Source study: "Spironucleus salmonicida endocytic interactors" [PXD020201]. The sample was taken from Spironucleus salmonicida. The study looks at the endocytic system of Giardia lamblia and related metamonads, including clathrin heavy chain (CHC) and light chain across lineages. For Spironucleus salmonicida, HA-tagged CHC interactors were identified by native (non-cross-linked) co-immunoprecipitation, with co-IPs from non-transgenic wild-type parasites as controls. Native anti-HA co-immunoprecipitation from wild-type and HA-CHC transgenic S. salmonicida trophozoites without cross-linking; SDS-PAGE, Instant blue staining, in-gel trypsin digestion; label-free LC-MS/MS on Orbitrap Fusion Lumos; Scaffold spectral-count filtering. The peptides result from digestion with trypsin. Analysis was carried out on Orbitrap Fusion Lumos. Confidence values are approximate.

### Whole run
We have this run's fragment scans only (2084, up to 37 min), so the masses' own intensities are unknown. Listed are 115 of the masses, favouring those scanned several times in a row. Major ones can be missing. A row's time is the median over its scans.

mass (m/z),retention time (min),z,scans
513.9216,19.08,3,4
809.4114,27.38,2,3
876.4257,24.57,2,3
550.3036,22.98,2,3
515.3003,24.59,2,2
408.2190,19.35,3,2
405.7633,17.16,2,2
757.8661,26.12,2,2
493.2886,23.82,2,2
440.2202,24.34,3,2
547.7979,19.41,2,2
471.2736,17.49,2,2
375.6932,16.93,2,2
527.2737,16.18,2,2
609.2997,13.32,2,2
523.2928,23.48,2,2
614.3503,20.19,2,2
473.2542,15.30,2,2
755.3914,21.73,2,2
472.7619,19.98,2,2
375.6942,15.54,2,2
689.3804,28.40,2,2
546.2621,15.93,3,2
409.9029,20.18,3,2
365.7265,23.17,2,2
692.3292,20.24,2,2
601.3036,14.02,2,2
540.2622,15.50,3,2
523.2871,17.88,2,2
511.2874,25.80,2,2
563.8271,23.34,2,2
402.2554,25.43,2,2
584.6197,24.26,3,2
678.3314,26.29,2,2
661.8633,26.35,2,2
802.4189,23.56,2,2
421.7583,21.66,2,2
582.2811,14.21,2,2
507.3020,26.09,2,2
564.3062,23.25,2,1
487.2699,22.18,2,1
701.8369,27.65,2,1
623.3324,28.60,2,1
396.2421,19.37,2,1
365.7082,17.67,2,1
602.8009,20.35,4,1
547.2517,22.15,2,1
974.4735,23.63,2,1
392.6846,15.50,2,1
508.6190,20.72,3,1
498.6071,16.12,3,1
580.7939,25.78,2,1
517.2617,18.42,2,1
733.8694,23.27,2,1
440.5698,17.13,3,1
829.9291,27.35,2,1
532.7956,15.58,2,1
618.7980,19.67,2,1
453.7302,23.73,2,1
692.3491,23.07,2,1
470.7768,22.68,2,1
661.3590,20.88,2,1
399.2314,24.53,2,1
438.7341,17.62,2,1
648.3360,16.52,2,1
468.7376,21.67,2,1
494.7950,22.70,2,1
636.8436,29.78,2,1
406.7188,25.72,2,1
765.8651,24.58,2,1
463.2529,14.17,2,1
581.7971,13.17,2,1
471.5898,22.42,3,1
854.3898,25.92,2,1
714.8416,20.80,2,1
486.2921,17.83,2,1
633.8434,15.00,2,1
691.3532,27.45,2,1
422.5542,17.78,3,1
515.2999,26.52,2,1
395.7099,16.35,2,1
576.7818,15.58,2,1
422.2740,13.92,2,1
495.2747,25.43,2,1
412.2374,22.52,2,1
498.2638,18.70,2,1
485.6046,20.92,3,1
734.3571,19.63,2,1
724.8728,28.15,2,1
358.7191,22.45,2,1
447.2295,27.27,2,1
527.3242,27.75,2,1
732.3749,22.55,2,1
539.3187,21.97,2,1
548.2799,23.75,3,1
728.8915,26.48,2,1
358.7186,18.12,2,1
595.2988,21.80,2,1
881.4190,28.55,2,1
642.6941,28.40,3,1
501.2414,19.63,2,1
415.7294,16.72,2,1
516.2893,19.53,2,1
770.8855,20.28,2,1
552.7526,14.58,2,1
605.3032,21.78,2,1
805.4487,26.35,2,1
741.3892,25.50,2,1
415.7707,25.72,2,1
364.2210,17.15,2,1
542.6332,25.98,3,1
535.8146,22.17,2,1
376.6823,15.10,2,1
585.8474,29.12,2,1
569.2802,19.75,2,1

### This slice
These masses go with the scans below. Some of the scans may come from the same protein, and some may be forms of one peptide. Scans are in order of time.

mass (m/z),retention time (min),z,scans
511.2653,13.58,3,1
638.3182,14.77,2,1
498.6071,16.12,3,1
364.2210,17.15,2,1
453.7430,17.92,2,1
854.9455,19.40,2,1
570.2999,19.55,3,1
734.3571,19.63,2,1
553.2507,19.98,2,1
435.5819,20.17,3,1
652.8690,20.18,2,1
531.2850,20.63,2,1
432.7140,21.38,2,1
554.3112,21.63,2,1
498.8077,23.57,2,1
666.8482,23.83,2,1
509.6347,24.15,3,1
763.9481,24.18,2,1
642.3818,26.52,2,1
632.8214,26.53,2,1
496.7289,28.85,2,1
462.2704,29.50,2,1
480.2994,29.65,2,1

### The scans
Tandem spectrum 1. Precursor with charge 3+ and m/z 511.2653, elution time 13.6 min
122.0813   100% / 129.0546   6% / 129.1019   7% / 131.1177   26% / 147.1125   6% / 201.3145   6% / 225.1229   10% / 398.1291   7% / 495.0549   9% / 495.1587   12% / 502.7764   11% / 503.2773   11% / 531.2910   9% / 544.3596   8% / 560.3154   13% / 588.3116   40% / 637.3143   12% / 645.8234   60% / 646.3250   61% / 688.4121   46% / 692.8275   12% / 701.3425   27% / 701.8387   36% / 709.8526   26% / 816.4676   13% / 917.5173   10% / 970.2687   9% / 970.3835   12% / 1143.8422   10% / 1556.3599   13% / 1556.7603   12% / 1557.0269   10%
Peak labels: 147.1125 [y1 +K], 544.3596 [y4 +LRQ], 688.4121 [y6 +GS], 816.4676 [y7 +Q], 917.5173 [y8 +T], 502.7764 [y9++ +S], 531.2910 [y10++ +G], 588.3116 [y11++ +N], 645.8234 [y12++ +D], 709.8526 [y13++ +Q], 129.1019 [y1-H2O], 637.3143 [y12-NH3++], 701.3425 [y13-NH3++], 225.1229 [b2-NH3], 503.2773 [y9++ isotope], 646.3250 [y12++ isotope], 701.8387 [y13-NH3++ isotope]
Putative peptide: LQDNGSTQGSLRQK
P(correct): 0.99
Competing matches: none
Protein: Uncharacterized protein (SS50377_13504, V6LP88)

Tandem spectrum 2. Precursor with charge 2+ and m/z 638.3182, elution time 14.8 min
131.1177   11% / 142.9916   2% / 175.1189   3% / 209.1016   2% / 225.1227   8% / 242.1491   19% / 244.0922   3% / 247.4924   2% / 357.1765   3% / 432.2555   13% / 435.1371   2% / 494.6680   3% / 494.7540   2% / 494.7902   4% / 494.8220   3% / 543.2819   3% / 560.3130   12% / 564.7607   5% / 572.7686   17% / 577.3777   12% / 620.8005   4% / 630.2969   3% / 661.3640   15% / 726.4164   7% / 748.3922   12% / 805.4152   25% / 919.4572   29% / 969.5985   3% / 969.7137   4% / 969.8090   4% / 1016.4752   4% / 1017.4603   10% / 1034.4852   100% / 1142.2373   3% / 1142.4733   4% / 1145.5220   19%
Against scan 1, the neutral mass is about 256.15 Da lighter. Moved by the same mass: scan 1's y6 to 432.2555 (y4 here), y7 to 560.3130 (y5 here), y8 to 661.3640 (y6 here).
Peak labels: 175.1189 [y1 +R], 432.2555 [y4 +GSL], 560.3130 [y5 +Q], 661.3640 [y6 +T], 748.3922 [y7 +S], 805.4152 [y8 +G], 919.4572 [y9 +N], 1034.4852 [y10 +D], 242.1491 [b2 +LQ], 357.1765 [b3 +D], 543.2819 [y5-NH3], 1016.4752 [y10-H2O], 1017.4603 [y10-NH3], 1145.5220 [y11-NH3], 572.7686 [y11-H2O++], 225.1227 [b2-NH3], 244.0922 [internal-QD]
Putative peptide: LQDNGSTQGSLR
P(correct): 0.99
Competing matches: none
Protein: Uncharacterized protein (SS50377_13504, V6LP88)

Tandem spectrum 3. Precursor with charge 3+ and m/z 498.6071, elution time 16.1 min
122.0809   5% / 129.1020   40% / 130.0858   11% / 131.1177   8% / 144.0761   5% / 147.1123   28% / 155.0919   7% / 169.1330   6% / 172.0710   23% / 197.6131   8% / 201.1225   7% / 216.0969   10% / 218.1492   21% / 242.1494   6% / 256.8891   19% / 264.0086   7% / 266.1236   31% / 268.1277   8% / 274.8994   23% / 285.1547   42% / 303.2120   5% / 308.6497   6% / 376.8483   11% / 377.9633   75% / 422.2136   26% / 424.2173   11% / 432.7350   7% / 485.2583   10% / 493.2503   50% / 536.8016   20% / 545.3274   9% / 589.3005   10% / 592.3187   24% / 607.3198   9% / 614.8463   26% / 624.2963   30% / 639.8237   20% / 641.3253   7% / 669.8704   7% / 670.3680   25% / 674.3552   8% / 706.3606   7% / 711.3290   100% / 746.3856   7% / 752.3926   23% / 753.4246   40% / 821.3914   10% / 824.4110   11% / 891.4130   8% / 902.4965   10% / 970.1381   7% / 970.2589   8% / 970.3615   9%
Peak labels: 147.1123 [y1 +K], 218.1492 [y2 +A], 545.3274 [y5 +VEV], 902.4965 [y8 +NDK], 536.8016 [y10++ +AV], 614.8463 [y12++ +GV], 266.1236 [b2 +HQ], 422.2136 [b4 +GV], 493.2503 [b5 +A], 592.3187 [b6 +V], 706.3606 [b7 +N], 821.3914 [b8 +D], 589.3005 [b11++ +KVE], 674.3552 [b13++ +VA], 129.1020 [y1-H2O], 130.0858 [y1-NH3], 201.1225 [y2-NH3], 669.8704 [y13-H2O++], 670.3680 [y13-NH3++]
Putative peptide: HQGVAVNDKVEVAK
P(correct): 0.99
Competing matches: none
Protein: TPR-like repeat-containing protein (SS50377_18160, V6LCW2)
Likely co-fragmented peptide: NGISAENYK, charge 2, m/z 498.24; its peaks: 172.0710 [b2], 285.1547 [b3], 424.2173 [y3], 624.2963 [y5], 711.3290 [y6], 824.4110 [y7]

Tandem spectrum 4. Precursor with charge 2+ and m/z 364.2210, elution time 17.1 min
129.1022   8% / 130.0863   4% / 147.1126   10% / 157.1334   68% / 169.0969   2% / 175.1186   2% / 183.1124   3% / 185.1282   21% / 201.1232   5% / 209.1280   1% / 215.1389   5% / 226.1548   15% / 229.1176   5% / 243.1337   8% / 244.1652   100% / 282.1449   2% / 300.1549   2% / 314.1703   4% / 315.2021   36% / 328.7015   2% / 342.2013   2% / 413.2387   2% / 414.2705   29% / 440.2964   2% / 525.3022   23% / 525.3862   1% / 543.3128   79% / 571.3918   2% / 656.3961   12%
Peak labels: 147.1126 [y1 +K], 244.1652 [y2 +P], 315.2021 [y3 +A], 414.2705 [y4 +V], 543.3128 [y5 +E], 656.3961 [y6 +L], 328.7015 [y6++], 185.1282 [b2 +AL], 314.1703 [b3 +E], 413.2387 [b4 +V], 129.1022 [y1-H2O], 130.0863 [y1-NH3], 226.1548 [y2-H2O], 525.3022 [y5-H2O], 157.1334 [a2], 169.0969 [internal-AP], 201.1232 [internal-EV-CO], 215.1389 [internal-LE-CO], 229.1176 [internal-EV], 243.1337 [internal-LE], 282.1449 [internal-EVA-H2O], 300.1549 [internal-EVA], 342.2013 [internal-LEV]
Putative peptide: ALEVAPK
P(correct): 0.99
Competing matches: none
Protein: TPR-like repeat-containing protein (SS50377_18160, V6LCW2)

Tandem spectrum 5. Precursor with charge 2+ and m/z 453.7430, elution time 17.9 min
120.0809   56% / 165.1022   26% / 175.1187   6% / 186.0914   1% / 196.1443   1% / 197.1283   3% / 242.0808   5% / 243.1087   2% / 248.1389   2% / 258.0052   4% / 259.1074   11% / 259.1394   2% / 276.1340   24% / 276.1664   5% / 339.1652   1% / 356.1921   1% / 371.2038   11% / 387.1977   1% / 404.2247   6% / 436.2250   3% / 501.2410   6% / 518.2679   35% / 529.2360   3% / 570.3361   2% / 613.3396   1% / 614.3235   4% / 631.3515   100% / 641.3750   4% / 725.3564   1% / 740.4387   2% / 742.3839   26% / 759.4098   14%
Peak labels: 175.1187 [y1 +R], 276.1664 [y2 +T], 404.2247 [y3 +Q], 518.2679 [y4 +N], 631.3515 [y5 +I], 759.4098 [y6 +Q], 276.1340 [b2 +FQ], 259.1394 [y2-NH3], 387.1977 [y3-NH3], 501.2410 [y4-NH3], 613.3396 [y5-H2O], 614.3235 [y5-NH3], 742.3839 [y6-NH3], 259.1074 [b2-NH3], 371.2038 [b3-H2O], 248.1389 [a2], 243.1087 [internal-NQ], 356.1921 [internal-QIN], 120.0809 [imm(F)]
Putative peptide: FQINQTR
P(correct): 0.99
Competing matches: none
Protein: TPR-like repeat-containing protein (SS50377_18160, V6LCW2)

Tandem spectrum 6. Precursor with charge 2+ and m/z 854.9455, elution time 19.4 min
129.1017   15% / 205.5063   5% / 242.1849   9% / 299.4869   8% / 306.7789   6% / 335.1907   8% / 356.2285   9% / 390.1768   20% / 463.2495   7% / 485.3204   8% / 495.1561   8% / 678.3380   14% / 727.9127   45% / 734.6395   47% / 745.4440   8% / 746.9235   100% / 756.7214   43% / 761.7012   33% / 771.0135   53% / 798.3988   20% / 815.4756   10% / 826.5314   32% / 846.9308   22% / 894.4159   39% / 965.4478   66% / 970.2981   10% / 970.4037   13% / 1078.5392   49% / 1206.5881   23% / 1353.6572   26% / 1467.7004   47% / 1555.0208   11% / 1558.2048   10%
Peak labels: 335.1907 [y3 +STK], 463.2495 [y4 +Q], 678.3380 [y6 +SQ], 894.4159 [y8 +SE], 965.4478 [y9 +A], 1078.5392 [y10 +L], 1206.5881 [y11 +Q], 1353.6572 [y12 +F], 1467.7004 [y13 +N], 798.3988 [y14++ +K], 242.1849 [b2 +LK], 356.2285 [b3 +N], 815.4756 [b7], 129.1017 [y1-H2O], 390.1768 [internal-NFQ]
Putative peptide: LKNFQLASESQQSTK
P(correct): 0.99
Competing matches: none
Protein: TPR-like repeat-containing protein (SS50377_18160, V6LCW2)

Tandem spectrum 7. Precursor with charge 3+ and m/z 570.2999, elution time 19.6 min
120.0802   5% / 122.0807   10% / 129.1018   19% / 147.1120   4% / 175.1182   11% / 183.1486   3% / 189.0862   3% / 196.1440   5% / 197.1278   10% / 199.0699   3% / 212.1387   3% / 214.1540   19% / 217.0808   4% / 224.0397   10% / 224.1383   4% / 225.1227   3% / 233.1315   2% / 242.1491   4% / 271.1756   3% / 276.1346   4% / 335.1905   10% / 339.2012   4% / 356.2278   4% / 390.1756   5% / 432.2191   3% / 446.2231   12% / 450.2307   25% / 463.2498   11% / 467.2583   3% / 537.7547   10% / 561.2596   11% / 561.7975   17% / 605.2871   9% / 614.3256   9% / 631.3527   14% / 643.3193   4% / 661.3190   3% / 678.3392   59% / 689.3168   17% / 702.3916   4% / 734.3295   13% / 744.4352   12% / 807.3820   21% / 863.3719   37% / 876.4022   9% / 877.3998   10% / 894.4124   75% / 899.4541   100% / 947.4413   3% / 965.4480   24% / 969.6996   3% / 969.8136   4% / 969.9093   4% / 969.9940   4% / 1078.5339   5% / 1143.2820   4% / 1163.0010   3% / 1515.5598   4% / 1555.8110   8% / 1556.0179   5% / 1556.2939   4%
Same neutral mass as scan 6, at another charge and at about the same time. Shared peaks include that scan's b3, y3, y4, y6, y8, y9 and y10.
Peak labels: 147.1120 [y1 +K], 335.1905 [y3 +ST], 463.2498 [y4 +Q], 678.3392 [y6 +SQ], 807.3820 [y7 +E], 894.4124 [y8 +S], 965.4480 [y9 +A], 1078.5339 [y10 +L], 356.2278 [b3 +LKN], 631.3527 [b5 +FQ], 744.4352 [b6 +L], 129.1018 [y1-H2O], 446.2231 [y4-NH3], 661.3190 [y6-NH3], 876.4022 [y8-H2O], 947.4413 [y9-H2O], 339.2012 [b3-NH3], 614.3256 [b5-NH3], 189.0862 [internal-ST], 199.0699 [internal-SE-H2O], 214.1540 [internal-QL-CO], 217.0808 [internal-SE], 242.1491 [internal-QL], 276.1346 [internal-FQ], 390.1756 [internal-NFQ], 120.0802 [imm(F)]
Putative peptide: LKNFQLASESQQSTK
P(correct): 0.99
Competing matches: none
Protein: TPR-like repeat-containing protein (SS50377_18160, V6LCW2)

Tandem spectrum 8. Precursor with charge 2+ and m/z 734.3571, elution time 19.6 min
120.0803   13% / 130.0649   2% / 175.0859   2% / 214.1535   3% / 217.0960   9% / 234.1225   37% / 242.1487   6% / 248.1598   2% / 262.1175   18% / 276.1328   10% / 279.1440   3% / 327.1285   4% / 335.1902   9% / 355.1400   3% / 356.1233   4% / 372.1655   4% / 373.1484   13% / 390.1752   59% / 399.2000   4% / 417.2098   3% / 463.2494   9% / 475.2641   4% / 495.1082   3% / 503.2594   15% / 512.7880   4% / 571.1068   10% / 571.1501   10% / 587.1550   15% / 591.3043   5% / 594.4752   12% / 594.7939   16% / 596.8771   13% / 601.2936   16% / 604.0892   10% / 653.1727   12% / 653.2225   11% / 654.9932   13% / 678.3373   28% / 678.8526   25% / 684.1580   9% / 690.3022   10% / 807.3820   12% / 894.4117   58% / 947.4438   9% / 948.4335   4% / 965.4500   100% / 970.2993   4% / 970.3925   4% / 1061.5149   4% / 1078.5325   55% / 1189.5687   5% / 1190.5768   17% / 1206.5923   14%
Against scan 6, this peptide measures about 241.18 Da lighter. Recurring here: scan 6's y3, y4, y6, y8, y9, y10 and y11.
Peak labels: 248.1598 [y2 +TK], 335.1902 [y3 +S], 463.2494 [y4 +Q], 591.3043 [y5 +Q], 678.3373 [y6 +S], 807.3820 [y7 +E], 894.4117 [y8 +S], 965.4500 [y9 +A], 1078.5325 [y10 +L], 1206.5923 [y11 +Q], 262.1175 [b2 +NF], 390.1752 [b3 +Q], 503.2594 [b4 +L], 947.4438 [y9-H2O], 1061.5149 [y10-NH3], 1189.5687 [y11-NH3], 594.7939 [y11-H2O++], 372.1655 [b3-H2O], 373.1484 [b3-NH3], 234.1225 [a2], 475.2641 [a4], 214.1535 [internal-QL-CO], 242.1487 [internal-QL], 276.1328 [internal-FQ], 120.0803 [imm(F)]
Putative peptide: NFQLASESQQSTK
P(correct): 0.99
Competing matches: none
Protein: TPR-like repeat-containing protein (SS50377_18160, V6LCW2)

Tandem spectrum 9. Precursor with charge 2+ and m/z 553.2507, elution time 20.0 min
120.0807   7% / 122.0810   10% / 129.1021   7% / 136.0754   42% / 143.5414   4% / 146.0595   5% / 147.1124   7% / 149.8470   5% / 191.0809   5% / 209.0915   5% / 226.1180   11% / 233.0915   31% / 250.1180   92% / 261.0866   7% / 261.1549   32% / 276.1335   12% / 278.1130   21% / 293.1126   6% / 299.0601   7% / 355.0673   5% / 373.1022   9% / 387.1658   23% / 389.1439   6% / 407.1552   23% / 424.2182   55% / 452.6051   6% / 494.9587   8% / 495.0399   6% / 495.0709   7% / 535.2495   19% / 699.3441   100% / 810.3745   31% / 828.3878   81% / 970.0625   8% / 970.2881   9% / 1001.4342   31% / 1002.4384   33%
Peak labels: 147.1124 [y1 +K], 261.1549 [y2 +N], 424.2182 [y3 +Y], 699.3441 [y5 +FQ], 828.3878 [y6 +E], 278.1130 [b2 +NY], 407.1552 [b3 +E], 129.1021 [y1-H2O], 535.2495 [y4-NH3], 810.3745 [y6-H2O], 261.0866 [b2-NH3], 389.1439 [b3-H2O], 250.1180 [a2], 276.1335 [internal-FQ], 293.1126 [internal-YE], 120.0807 [imm(F)], 136.0754 [imm(Y)]
Putative peptide: NYEFQYNK
P(correct): 0.99
Competing matches: none
Protein: TPR-like repeat-containing protein (SS50377_18160, V6LCW2)

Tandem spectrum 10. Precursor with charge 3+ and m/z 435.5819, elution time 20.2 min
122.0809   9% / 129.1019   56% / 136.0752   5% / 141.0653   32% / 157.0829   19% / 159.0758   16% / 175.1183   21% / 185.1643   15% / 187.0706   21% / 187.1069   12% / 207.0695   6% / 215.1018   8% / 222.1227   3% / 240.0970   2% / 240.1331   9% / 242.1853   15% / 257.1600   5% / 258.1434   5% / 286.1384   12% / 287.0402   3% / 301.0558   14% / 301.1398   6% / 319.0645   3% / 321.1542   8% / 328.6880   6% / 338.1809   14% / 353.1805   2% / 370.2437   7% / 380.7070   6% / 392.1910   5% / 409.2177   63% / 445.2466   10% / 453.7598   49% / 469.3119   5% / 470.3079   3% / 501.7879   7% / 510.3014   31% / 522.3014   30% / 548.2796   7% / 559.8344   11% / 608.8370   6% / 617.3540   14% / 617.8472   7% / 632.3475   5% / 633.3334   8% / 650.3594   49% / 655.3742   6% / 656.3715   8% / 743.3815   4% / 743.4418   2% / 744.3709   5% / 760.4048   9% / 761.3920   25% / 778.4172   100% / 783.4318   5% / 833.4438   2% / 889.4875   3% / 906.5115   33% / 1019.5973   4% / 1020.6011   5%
Peak labels: 175.1183 [y1 +R], 338.1809 [y2 +Y], 409.2177 [y3 +A], 522.3014 [y4 +I], 650.3594 [y5 +Q], 778.4172 [y6 +Q], 906.5115 [y7 +K], 453.7598 [y7++], 1019.5973 [y8 +L], 510.3014 [y8++], 559.8344 [y9++ +V], 617.3540 [y10++ +D], 187.0706 [b2 +AD], 286.1384 [b3 +V], 655.3742 [b6 +LKQ], 783.4318 [b7 +Q], 321.1542 [y2-NH3], 392.1910 [y3-NH3], 633.3334 [y5-NH3], 761.3920 [y6-NH3], 889.4875 [y7-NH3], 445.2466 [y7-NH3++], 501.7879 [y8-NH3++], 608.8370 [y10-NH3++], 159.0758 [a2], 258.1434 [a3], 187.1069 [internal-DV-CO], 215.1018 [internal-DV], 242.1853 [internal-LK], 257.1600 [internal-KQ], 370.2437 [internal-LKQ], 469.3119 [internal-VLKQ], 136.0752 [imm(Y)], 1020.6011 [y8 isotope]
Putative peptide: ADVLKQQIAYR
P(correct): 0.99
Competing matches: none
Protein: TPR-like repeat-containing protein (SS50377_18160, V6LCW2)

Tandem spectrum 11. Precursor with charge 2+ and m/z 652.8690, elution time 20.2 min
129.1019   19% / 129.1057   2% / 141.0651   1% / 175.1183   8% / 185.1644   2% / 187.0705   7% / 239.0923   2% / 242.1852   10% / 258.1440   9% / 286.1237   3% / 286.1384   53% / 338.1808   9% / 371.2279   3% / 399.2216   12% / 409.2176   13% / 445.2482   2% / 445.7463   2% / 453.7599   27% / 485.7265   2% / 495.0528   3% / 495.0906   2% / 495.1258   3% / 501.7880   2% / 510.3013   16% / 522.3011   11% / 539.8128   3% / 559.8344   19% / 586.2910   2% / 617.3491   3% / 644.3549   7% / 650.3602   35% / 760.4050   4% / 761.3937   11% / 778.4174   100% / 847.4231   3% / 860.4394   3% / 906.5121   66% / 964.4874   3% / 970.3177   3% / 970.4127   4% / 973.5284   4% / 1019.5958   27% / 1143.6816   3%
The same neutral mass as scan 10, at another charge and at about the same time. Recurring here: that scan's y5, y6, y7, y7++, y8, y8++, y9++ and y10++.
Peak labels: 175.1183 [y1 +R], 338.1808 [y2 +Y], 409.2176 [y3 +A], 522.3011 [y4 +I], 650.3602 [y5 +Q], 778.4174 [y6 +Q], 906.5121 [y7 +K], 453.7599 [y7++], 1019.5958 [y8 +L], 510.3013 [y8++], 559.8344 [y9++ +V], 617.3491 [y10++ +D], 187.0705 [b2 +AD], 286.1384 [b3 +V], 399.2216 [b4 +L], 761.3937 [y6-NH3], 445.2482 [y7-NH3++], 501.7880 [y8-NH3++], 258.1440 [a3], 371.2279 [a4], 644.3549 [precursor-NH3++], 242.1852 [internal-LK], 445.7463 [y7-NH3++ isotope]
Putative peptide: ADVLKQQIAYR
P(correct): 0.99
Competing matches: none
Protein: TPR-like repeat-containing protein (SS50377_18160, V6LCW2)

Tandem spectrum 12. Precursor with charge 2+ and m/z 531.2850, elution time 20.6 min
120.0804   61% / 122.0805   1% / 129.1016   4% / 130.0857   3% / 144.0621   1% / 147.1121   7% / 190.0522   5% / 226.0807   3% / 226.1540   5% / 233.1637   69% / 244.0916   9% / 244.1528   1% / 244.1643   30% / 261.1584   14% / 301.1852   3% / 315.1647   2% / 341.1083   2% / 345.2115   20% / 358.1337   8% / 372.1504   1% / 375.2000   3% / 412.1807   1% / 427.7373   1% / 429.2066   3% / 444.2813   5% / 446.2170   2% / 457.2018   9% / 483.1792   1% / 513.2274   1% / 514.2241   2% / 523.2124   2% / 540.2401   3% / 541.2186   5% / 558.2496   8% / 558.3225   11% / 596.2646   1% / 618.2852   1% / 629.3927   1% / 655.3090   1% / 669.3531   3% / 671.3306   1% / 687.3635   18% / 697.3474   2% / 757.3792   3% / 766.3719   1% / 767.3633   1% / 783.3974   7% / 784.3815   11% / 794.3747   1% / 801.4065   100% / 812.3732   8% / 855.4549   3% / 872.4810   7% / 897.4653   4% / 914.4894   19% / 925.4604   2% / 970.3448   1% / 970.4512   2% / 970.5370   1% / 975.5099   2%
Peak labels: 147.1121 [y1 +K], 244.1643 [y2 +P], 345.2115 [y3 +T], 444.2813 [y4 +V], 558.3225 [y5 +N], 687.3635 [y6 +E], 801.4065 [y7 +N], 914.4894 [y8 +L], 261.1584 [b2 +FL], 375.2000 [b3 +N], 618.2852 [b5 +EN], 129.1016 [y1-H2O], 130.0857 [y1-NH3], 226.1540 [y2-H2O], 669.3531 [y6-H2O], 783.3974 [y7-H2O], 784.3815 [y7-NH3], 897.4653 [y8-NH3], 233.1637 [a2], 226.0807 [internal-NE-H2O], 244.0916 [internal-NE], 315.1647 [internal-NVT], 358.1337 [internal-NEN], 457.2018 [internal-NENV], 120.0804 [imm(F)]
Putative peptide: FLNENVTPK
P(correct): 0.99
Competing matches: none
Protein: Uncharacterized protein (SS50377_13504, V6LP88)

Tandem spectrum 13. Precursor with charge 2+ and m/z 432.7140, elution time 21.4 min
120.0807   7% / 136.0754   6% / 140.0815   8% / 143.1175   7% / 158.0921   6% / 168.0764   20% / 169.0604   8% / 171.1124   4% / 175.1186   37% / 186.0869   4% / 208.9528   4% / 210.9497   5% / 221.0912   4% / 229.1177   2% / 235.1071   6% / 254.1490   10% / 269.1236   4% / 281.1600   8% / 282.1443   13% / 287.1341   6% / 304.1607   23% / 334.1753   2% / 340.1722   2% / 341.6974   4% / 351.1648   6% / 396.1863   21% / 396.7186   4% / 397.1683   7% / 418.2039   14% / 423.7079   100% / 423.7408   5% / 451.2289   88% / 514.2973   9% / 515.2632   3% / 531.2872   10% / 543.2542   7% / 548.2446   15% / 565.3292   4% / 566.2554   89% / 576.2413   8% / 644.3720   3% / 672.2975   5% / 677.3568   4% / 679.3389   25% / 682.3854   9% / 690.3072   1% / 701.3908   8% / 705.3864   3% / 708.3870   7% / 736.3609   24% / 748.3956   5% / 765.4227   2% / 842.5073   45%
Peak labels: 175.1186 [y1 +R], 304.1607 [y2 +E], 451.2289 [y3 +F], 566.2554 [y4 +D], 679.3389 [y5 +L], 340.1722 [y5++], 736.3609 [y6 +G], 186.0869 [b2 +QG], 690.3072 [b6], 287.1341 [y2-NH3], 548.2446 [y4-H2O], 168.0764 [b2-H2O], 169.0604 [b2-NH3], 281.1600 [b3-H2O], 282.1443 [b3-NH3], 396.1863 [b4-H2O], 397.1683 [b4-NH3], 543.2542 [b5-H2O], 672.2975 [b6-H2O], 158.0921 [a2], 423.7079 [precursor-H2O++], 143.1175 [internal-GL-CO], 171.1124 [internal-GL], 229.1177 [internal-LD], 120.0807 [imm(F)]
Putative peptide: QGLDFER
P(correct): 0.99
Competing matches: none
Protein: TPR-like repeat-containing protein (SS50377_18160, V6LCW2)
Likely co-fragmented peptide: YGLIAGDR, charge 2, m/z 432.73; its peaks: 221.0912 [b2], 334.1753 [b3], 418.2039 [y4], 531.2872 [y5], 644.3720 [y6], 701.3908 [y7]

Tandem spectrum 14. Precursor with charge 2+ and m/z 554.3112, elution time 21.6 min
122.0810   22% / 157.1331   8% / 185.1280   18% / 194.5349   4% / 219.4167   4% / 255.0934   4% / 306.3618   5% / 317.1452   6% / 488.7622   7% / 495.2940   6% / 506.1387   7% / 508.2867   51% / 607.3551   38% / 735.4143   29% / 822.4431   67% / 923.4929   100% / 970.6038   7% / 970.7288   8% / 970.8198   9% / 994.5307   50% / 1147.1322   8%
Peak labels: 508.2867 [y4], 607.3551 [y5 +V], 735.4143 [y6 +Q], 822.4431 [y7 +S], 923.4929 [y8 +T], 994.5307 [y9 +A], 185.1280 [b2 +IA], 488.7622 [y9-H2O++], 157.1331 [a2], 317.1452 [internal-TSQ]
Putative peptide: IATSQVGYLR
P(correct): 0.99
Competing matches: none
Protein: COP9 signalosome complex subunit 5 (SS50377_13813, V6LPQ7)

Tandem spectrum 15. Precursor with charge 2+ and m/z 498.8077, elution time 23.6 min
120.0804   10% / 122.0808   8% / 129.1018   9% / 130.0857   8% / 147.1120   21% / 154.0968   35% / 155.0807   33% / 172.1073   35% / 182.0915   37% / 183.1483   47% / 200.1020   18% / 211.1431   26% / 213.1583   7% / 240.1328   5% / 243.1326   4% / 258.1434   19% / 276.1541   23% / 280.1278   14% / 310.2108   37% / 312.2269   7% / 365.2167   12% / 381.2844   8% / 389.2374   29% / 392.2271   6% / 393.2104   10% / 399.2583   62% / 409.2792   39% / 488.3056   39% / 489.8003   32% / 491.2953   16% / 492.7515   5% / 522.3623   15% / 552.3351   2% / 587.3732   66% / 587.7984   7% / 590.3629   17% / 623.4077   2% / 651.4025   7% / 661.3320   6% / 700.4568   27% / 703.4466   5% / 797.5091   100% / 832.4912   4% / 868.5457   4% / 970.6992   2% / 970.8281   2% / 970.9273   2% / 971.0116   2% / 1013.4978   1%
Peak labels: 147.1120 [y1 +K], 276.1541 [y2 +E], 389.2374 [y3 +I], 488.3056 [y4 +V], 587.3732 [y5 +V], 700.4568 [y6 +I], 797.5091 [y7 +P], 399.2583 [y7++], 868.5457 [y8 +A], 200.1020 [b2 +QA], 129.1018 [y1-H2O], 130.0857 [y1-NH3], 258.1434 [y2-H2O], 182.0915 [b2-H2O], 280.1278 [b3-NH3], 392.2271 [b4-H2O], 393.2104 [b4-NH3], 491.2953 [b5-H2O], 590.3629 [b6-H2O], 703.4466 [b7-H2O], 832.4912 [b8-H2O], 172.1073 [a2], 489.8003 [precursor-H2O++], 183.1483 [internal-PI-CO], 211.1431 [internal-PI], 213.1583 [internal-IV], 243.1326 [internal-IE], 310.2108 [internal-PIV], 312.2269 [internal-IVV], 409.2792 [internal-PIVV], 522.3623 [internal-PIVVI], 651.4025 [internal-PIVVIE]
Putative peptide: QAPIVVIEK
P(correct): 0.99
Competing matches: none
Protein: TPR-like repeat-containing protein (SS50377_18160, V6LCW2)

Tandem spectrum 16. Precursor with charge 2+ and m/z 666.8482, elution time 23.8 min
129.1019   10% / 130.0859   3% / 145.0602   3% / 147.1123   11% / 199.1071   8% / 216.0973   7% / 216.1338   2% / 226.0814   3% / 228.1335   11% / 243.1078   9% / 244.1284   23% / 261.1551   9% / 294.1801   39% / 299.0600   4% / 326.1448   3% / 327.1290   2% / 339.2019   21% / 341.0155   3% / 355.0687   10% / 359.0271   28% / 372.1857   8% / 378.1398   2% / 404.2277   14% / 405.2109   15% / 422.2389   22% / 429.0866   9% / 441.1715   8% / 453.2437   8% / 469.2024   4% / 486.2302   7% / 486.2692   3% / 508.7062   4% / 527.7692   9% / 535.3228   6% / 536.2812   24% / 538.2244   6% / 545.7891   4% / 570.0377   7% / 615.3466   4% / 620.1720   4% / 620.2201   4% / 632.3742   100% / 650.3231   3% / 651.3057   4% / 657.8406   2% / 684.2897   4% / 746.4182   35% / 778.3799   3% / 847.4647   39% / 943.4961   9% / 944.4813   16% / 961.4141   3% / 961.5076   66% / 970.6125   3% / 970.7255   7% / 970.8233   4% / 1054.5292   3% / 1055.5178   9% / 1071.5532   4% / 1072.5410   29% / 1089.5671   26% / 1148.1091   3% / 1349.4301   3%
Peak labels: 147.1123 [y1 +K], 294.1801 [y2 +F], 422.2389 [y3 +Q], 535.3228 [y4 +L], 632.3742 [y5 +P], 746.4182 [y6 +N], 847.4647 [y7 +T], 961.5076 [y8 +N], 1089.5671 [y9 +Q], 145.0602 [b2 +SG], 244.1284 [b3 +V], 372.1857 [b4 +Q], 486.2302 [b5 +N], 129.1019 [y1-H2O], 130.0859 [y1-NH3], 404.2277 [y3-H2O], 405.2109 [y3-NH3], 615.3466 [y5-NH3], 943.4961 [y8-H2O], 944.4813 [y8-NH3], 1071.5532 [y9-H2O], 1072.5410 [y9-NH3], 536.2812 [y9-H2O++], 469.2024 [b5-NH3], 684.2897 [b7-NH3], 216.1338 [a3], 657.8406 [precursor-H2O++], 216.0973 [internal-NT], 228.1335 [internal-VQ], 243.1078 [internal-QN], 339.2019 [internal-PLQ], 453.2437 [internal-NPLQ], 486.2692 [internal-PLQF]
Putative peptide: SGVQNTNPLQFK
P(correct): 0.99
Competing matches: none
Protein: TPR-like repeat-containing protein (SS50377_18160, V6LCW2)

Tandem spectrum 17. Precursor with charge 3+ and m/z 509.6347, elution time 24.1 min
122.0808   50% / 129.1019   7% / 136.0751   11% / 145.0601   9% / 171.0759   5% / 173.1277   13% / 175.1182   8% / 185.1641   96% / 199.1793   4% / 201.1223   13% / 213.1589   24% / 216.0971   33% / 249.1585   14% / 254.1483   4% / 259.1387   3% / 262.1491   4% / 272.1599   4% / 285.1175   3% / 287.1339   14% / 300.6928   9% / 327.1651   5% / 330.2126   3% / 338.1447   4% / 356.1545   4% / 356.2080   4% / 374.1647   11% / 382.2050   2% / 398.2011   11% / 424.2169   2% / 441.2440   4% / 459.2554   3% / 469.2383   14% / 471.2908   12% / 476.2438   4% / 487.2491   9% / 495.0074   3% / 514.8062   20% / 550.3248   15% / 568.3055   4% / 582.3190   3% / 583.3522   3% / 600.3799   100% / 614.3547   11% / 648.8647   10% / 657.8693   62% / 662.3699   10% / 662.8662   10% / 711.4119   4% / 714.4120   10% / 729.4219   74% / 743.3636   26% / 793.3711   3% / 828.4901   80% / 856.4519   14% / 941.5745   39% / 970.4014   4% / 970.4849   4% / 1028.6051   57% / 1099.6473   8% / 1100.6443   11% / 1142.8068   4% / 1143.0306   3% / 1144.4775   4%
Peak labels: 175.1182 [y1 +R], 262.1491 [y2 +S], 600.3799 [y5 +PIK], 300.6928 [y5++], 729.4219 [y6 +E], 828.4901 [y7 +V], 941.5745 [y8 +L], 471.2908 [y8++], 1028.6051 [y9 +S], 514.8062 [y9++], 1099.6473 [y10 +A], 550.3248 [y10++], 614.3547 [y12++ +GA], 657.8693 [y13++ +S], 714.4120 [y14++ +I], 213.1589 [b2 +VI], 583.3522 [y5-NH3], 711.4119 [y6-H2O], 356.2080 [y6-H2O++], 648.8647 [y13-H2O++], 568.3055 [b7-H2O], 185.1641 [a2], 145.0601 [internal-SG], 173.1277 [internal-IS-CO], 201.1223 [internal-IS], 216.0971 [internal-SGA], 254.1483 [internal-ASL-H2O], 272.1599 [internal-ASL], 287.1339 [internal-SGAA], 1100.6443 [y10 isotope]
Putative peptide: VISGAASLVEPIKSR
P(correct): 0.99
Competing matches: none
Protein: TPR-like repeat-containing protein (SS50377_18160, V6LCW2)

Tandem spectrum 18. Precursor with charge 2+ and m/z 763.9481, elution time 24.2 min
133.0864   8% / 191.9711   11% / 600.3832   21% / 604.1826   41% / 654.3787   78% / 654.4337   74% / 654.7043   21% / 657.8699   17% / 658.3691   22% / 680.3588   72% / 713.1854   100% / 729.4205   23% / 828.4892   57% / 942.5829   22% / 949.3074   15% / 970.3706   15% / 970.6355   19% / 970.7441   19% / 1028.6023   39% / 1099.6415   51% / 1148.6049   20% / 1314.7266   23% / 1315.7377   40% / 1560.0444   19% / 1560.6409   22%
The same neutral mass as scan 17, in a different charge state and at about the same time. Recurring here: scan 17's y5, y6, y7, y9, y10 and y13++.
Peak labels: 600.3832 [y5], 729.4205 [y6 +E], 828.4892 [y7 +V], 1028.6023 [y9 +SL], 1099.6415 [y10 +A], 1314.7266 [y13 +SGA], 657.8699 [y13++], 658.3691 [y13++ isotope]
Putative peptide: VISGAASLVEPIKSR
P(correct): 0.90
Competing matches: none
Protein: TPR-like repeat-containing protein (SS50377_18160, V6LCW2)

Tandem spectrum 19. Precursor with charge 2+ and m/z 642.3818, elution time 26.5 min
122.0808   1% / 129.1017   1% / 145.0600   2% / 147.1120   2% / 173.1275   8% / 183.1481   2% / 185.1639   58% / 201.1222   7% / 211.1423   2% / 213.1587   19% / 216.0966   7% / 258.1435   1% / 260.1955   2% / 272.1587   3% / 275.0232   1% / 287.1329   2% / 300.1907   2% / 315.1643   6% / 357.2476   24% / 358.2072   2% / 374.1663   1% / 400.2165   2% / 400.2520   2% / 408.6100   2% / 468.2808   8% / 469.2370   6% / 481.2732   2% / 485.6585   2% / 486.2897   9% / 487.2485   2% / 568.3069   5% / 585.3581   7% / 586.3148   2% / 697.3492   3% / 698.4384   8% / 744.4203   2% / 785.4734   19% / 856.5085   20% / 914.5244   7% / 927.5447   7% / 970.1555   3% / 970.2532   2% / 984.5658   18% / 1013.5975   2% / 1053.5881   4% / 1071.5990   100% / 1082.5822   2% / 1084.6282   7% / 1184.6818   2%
Against scan 18, this peptide measures about 243.13 Da lighter. Shifted by that mass: scan 18's y5 to 357.2476 (y3 here), y6 to 486.2897 (y4 here), y7 to 585.3581 (y5 here), y9 to 785.4734 (y7 here), y10 to 856.5085 (y8 here).
Peak labels: 147.1120 [y1 +K], 260.1955 [y2 +I], 357.2476 [y3 +P], 486.2897 [y4 +E], 585.3581 [y5 +V], 698.4384 [y6 +L], 785.4734 [y7 +S], 856.5085 [y8 +A], 927.5447 [y9 +A], 984.5658 [y10 +G], 1071.5990 [y11 +S], 1184.6818 [y12 +I], 213.1587 [b2 +VI], 300.1907 [b3 +S], 586.3148 [b7], 129.1017 [y1-H2O], 468.2808 [y4-H2O], 1053.5881 [y11-H2O], 481.2732 [b6-H2O], 568.3069 [b7-H2O], 185.1639 [a2], 145.0600 [internal-SG], 183.1481 [internal-PI-CO], 211.1423 [internal-PI], 216.0966 [internal-SGA], 258.1435 [internal-ISG], 287.1329 [internal-SGAA]
Putative peptide: VISGAASLVEPIK
P(correct): 0.99
Competing matches: none
Protein: TPR-like repeat-containing protein (SS50377_18160, V6LCW2)
Likely co-fragmented peptide: TVAVGIIQEVQK, charge 2, m/z 642.88; its peaks: 201.1222 [b2], 272.1587 [b3], 744.4203 [y6], 914.5244 [y8], 1013.5975 [y9], 1084.6282 [y10]

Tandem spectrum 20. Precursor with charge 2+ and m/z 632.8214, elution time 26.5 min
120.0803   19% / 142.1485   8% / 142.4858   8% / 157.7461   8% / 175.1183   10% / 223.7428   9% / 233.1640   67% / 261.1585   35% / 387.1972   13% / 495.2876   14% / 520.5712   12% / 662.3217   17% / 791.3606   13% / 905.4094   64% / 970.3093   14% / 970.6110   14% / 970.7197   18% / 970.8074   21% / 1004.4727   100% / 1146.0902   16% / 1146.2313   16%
Peak labels: 175.1183 [y1 +R], 387.1972 [y3 +PD], 662.3217 [y5 +FQ], 791.3606 [y6 +E], 905.4094 [y7 +N], 1004.4727 [y8 +V], 261.1585 [b2 +FI], 233.1640 [a2], 120.0803 [imm(F)]
Putative peptide: FIVNEFQPDR
P(correct): 0.99
Competing matches: none
Protein: Uncharacterized protein (SS50377_13504, V6LP88)

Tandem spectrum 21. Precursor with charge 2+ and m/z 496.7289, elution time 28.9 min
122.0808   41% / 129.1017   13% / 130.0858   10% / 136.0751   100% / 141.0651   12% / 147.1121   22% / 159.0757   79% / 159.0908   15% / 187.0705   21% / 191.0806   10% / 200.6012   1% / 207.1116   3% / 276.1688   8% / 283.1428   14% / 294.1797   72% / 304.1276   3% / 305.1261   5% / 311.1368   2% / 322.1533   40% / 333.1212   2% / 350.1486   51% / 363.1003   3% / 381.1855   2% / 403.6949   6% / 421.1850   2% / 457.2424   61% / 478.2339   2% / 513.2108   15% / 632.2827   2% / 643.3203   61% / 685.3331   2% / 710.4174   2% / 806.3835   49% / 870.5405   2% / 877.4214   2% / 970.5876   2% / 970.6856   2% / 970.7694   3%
Peak labels: 147.1121 [y1 +K], 294.1797 [y2 +F], 457.2424 [y3 +Y], 643.3203 [y4 +W], 806.3835 [y5 +Y], 403.6949 [y5++], 877.4214 [y6 +A], 187.0705 [b2 +DA], 129.1017 [y1-H2O], 130.0858 [y1-NH3], 276.1688 [y2-H2O], 159.0757 [a2], 283.1428 [internal-YF-CO], 311.1368 [internal-YF], 322.1533 [internal-YW-CO], 350.1486 [internal-YW], 421.1850 [internal-AYW], 513.2108 [internal-YWY], 136.0751 [imm(Y)], 159.0908 [imm(W)]
Putative peptide: DAYWYFK
P(correct): 0.99
Competing matches: none
Protein: TPR-like repeat-containing protein (SS50377_18160, V6LCW2)

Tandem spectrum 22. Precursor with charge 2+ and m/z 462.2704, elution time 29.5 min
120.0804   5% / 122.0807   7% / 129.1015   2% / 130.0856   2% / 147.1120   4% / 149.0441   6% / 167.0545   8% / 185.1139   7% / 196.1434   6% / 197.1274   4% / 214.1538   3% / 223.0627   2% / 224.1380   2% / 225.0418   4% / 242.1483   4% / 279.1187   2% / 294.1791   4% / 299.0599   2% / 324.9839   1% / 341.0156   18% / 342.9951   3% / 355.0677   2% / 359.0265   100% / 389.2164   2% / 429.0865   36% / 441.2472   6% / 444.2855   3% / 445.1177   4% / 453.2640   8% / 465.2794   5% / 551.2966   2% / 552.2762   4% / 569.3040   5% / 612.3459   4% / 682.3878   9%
Peak labels: 147.1120 [y1 +K], 294.1791 [y2 +F], 441.2472 [y3 +F], 569.3040 [y4 +Q], 682.3878 [y5 +I], 242.1483 [b2 +QI], 129.1015 [y1-H2O], 130.0856 [y1-NH3], 551.2966 [y4-H2O], 552.2762 [y4-NH3], 224.1380 [b2-H2O], 465.2794 [b4-H2O], 612.3459 [b5-H2O], 214.1538 [a2], 453.2640 [precursor-H2O++], 389.2164 [internal-IQF], 120.0804 [imm(F)]
Putative peptide: QIIQFFK
P(correct): 0.99
Competing matches: none
Protein: TPR-like repeat-containing protein (SS50377_18160, V6LCW2)

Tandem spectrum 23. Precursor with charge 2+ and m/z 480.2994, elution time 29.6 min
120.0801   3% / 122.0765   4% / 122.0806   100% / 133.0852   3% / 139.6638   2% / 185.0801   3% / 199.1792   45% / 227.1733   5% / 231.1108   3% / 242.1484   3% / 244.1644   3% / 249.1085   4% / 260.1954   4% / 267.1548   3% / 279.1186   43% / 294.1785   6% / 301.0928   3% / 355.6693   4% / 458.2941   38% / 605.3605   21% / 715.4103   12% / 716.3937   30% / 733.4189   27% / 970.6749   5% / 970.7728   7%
Peak labels: 260.1954 [y2 +LK], 458.2941 [y4 +PT], 605.3605 [y5 +F], 733.4189 [y6 +Q], 227.1733 [b2 +LI], 294.1785 [y5-H2O++], 715.4103 [y6-H2O], 716.3937 [y6-NH3], 199.1792 [a2], 242.1484 [internal-IQ], 120.0801 [imm(F)]
Putative peptide: LIQFPTLK
P(correct): 0.99
Competing matches: none
Protein: PH domain-containing protein (SS50377_16641, V6LS41)

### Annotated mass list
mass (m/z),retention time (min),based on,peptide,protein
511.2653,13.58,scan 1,LQDNGSTQGSLRQK,Uncharacterized protein (V6LP88)
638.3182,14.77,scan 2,LQDNGSTQGSLR,Uncharacterized protein (V6LP88)
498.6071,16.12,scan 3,HQGVAVNDKVEVAK,TPR-like repeat-containing protein (V6LCW2)
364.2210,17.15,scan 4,ALEVAPK,TPR-like repeat-containing protein (V6LCW2)
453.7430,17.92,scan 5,FQINQTR,TPR-like repeat-containing protein (V6LCW2)
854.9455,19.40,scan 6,LKNFQLASESQQSTK,TPR-like repeat-containing protein (V6LCW2)
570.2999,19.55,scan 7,LKNFQLASESQQSTK,TPR-like repeat-containing protein (V6LCW2)
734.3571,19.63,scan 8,NFQLASESQQSTK,TPR-like repeat-containing protein (V6LCW2)
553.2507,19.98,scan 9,NYEFQYNK,TPR-like repeat-containing protein (V6LCW2)
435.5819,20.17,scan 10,ADVLKQQIAYR,TPR-like repeat-containing protein (V6LCW2)
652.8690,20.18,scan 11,ADVLKQQIAYR,TPR-like repeat-containing protein (V6LCW2)
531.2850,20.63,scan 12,FLNENVTPK,Uncharacterized protein (V6LP88)
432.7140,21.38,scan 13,QGLDFER,TPR-like repeat-containing protein (V6LCW2)
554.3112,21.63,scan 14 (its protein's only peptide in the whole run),IATSQVGYLR,COP9 signalosome complex subunit 5 (V6LPQ7) (rests on one peptide)
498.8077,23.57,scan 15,QAPIVVIEK,TPR-like repeat-containing protein (V6LCW2)
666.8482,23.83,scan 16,SGVQNTNPLQFK,TPR-like repeat-containing protein (V6LCW2)
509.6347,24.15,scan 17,VISGAASLVEPIKSR,TPR-like repeat-containing protein (V6LCW2)
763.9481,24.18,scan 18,VISGAASLVEPIKSR,TPR-like repeat-containing protein (V6LCW2)
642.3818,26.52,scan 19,VISGAASLVEPIK,TPR-like repeat-containing protein (V6LCW2)
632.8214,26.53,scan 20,FIVNEFQPDR,Uncharacterized protein (V6LP88)
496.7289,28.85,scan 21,DAYWYFK,TPR-like repeat-containing protein (V6LCW2)
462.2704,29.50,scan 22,QIIQFFK,TPR-like repeat-containing protein (V6LCW2)
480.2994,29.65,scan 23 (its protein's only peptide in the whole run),LIQFPTLK,PH domain-containing protein (V6LS41) (rests on one peptide)

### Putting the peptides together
- Scans 1, 2, 12 and 20: 4 peptides of Uncharacterized protein (SS50377_13504, V6LP88). These scans cover residues 227-245 and 335-348 of its 382 residues.
- Scans 3, 4, 5, 6, 7, 8, 9, 10, 11, 13, 15, 16, 17, 18, 19, 21 and 22: 14 peptides of TPR-like repeat-containing protein (SS50377_18160, V6LCW2). These scans cover residues 5-11, 18-32, 50-63, 73-79, 87-112, 127-146, 259-265, 392-400 and 425-438 of its 453 residues.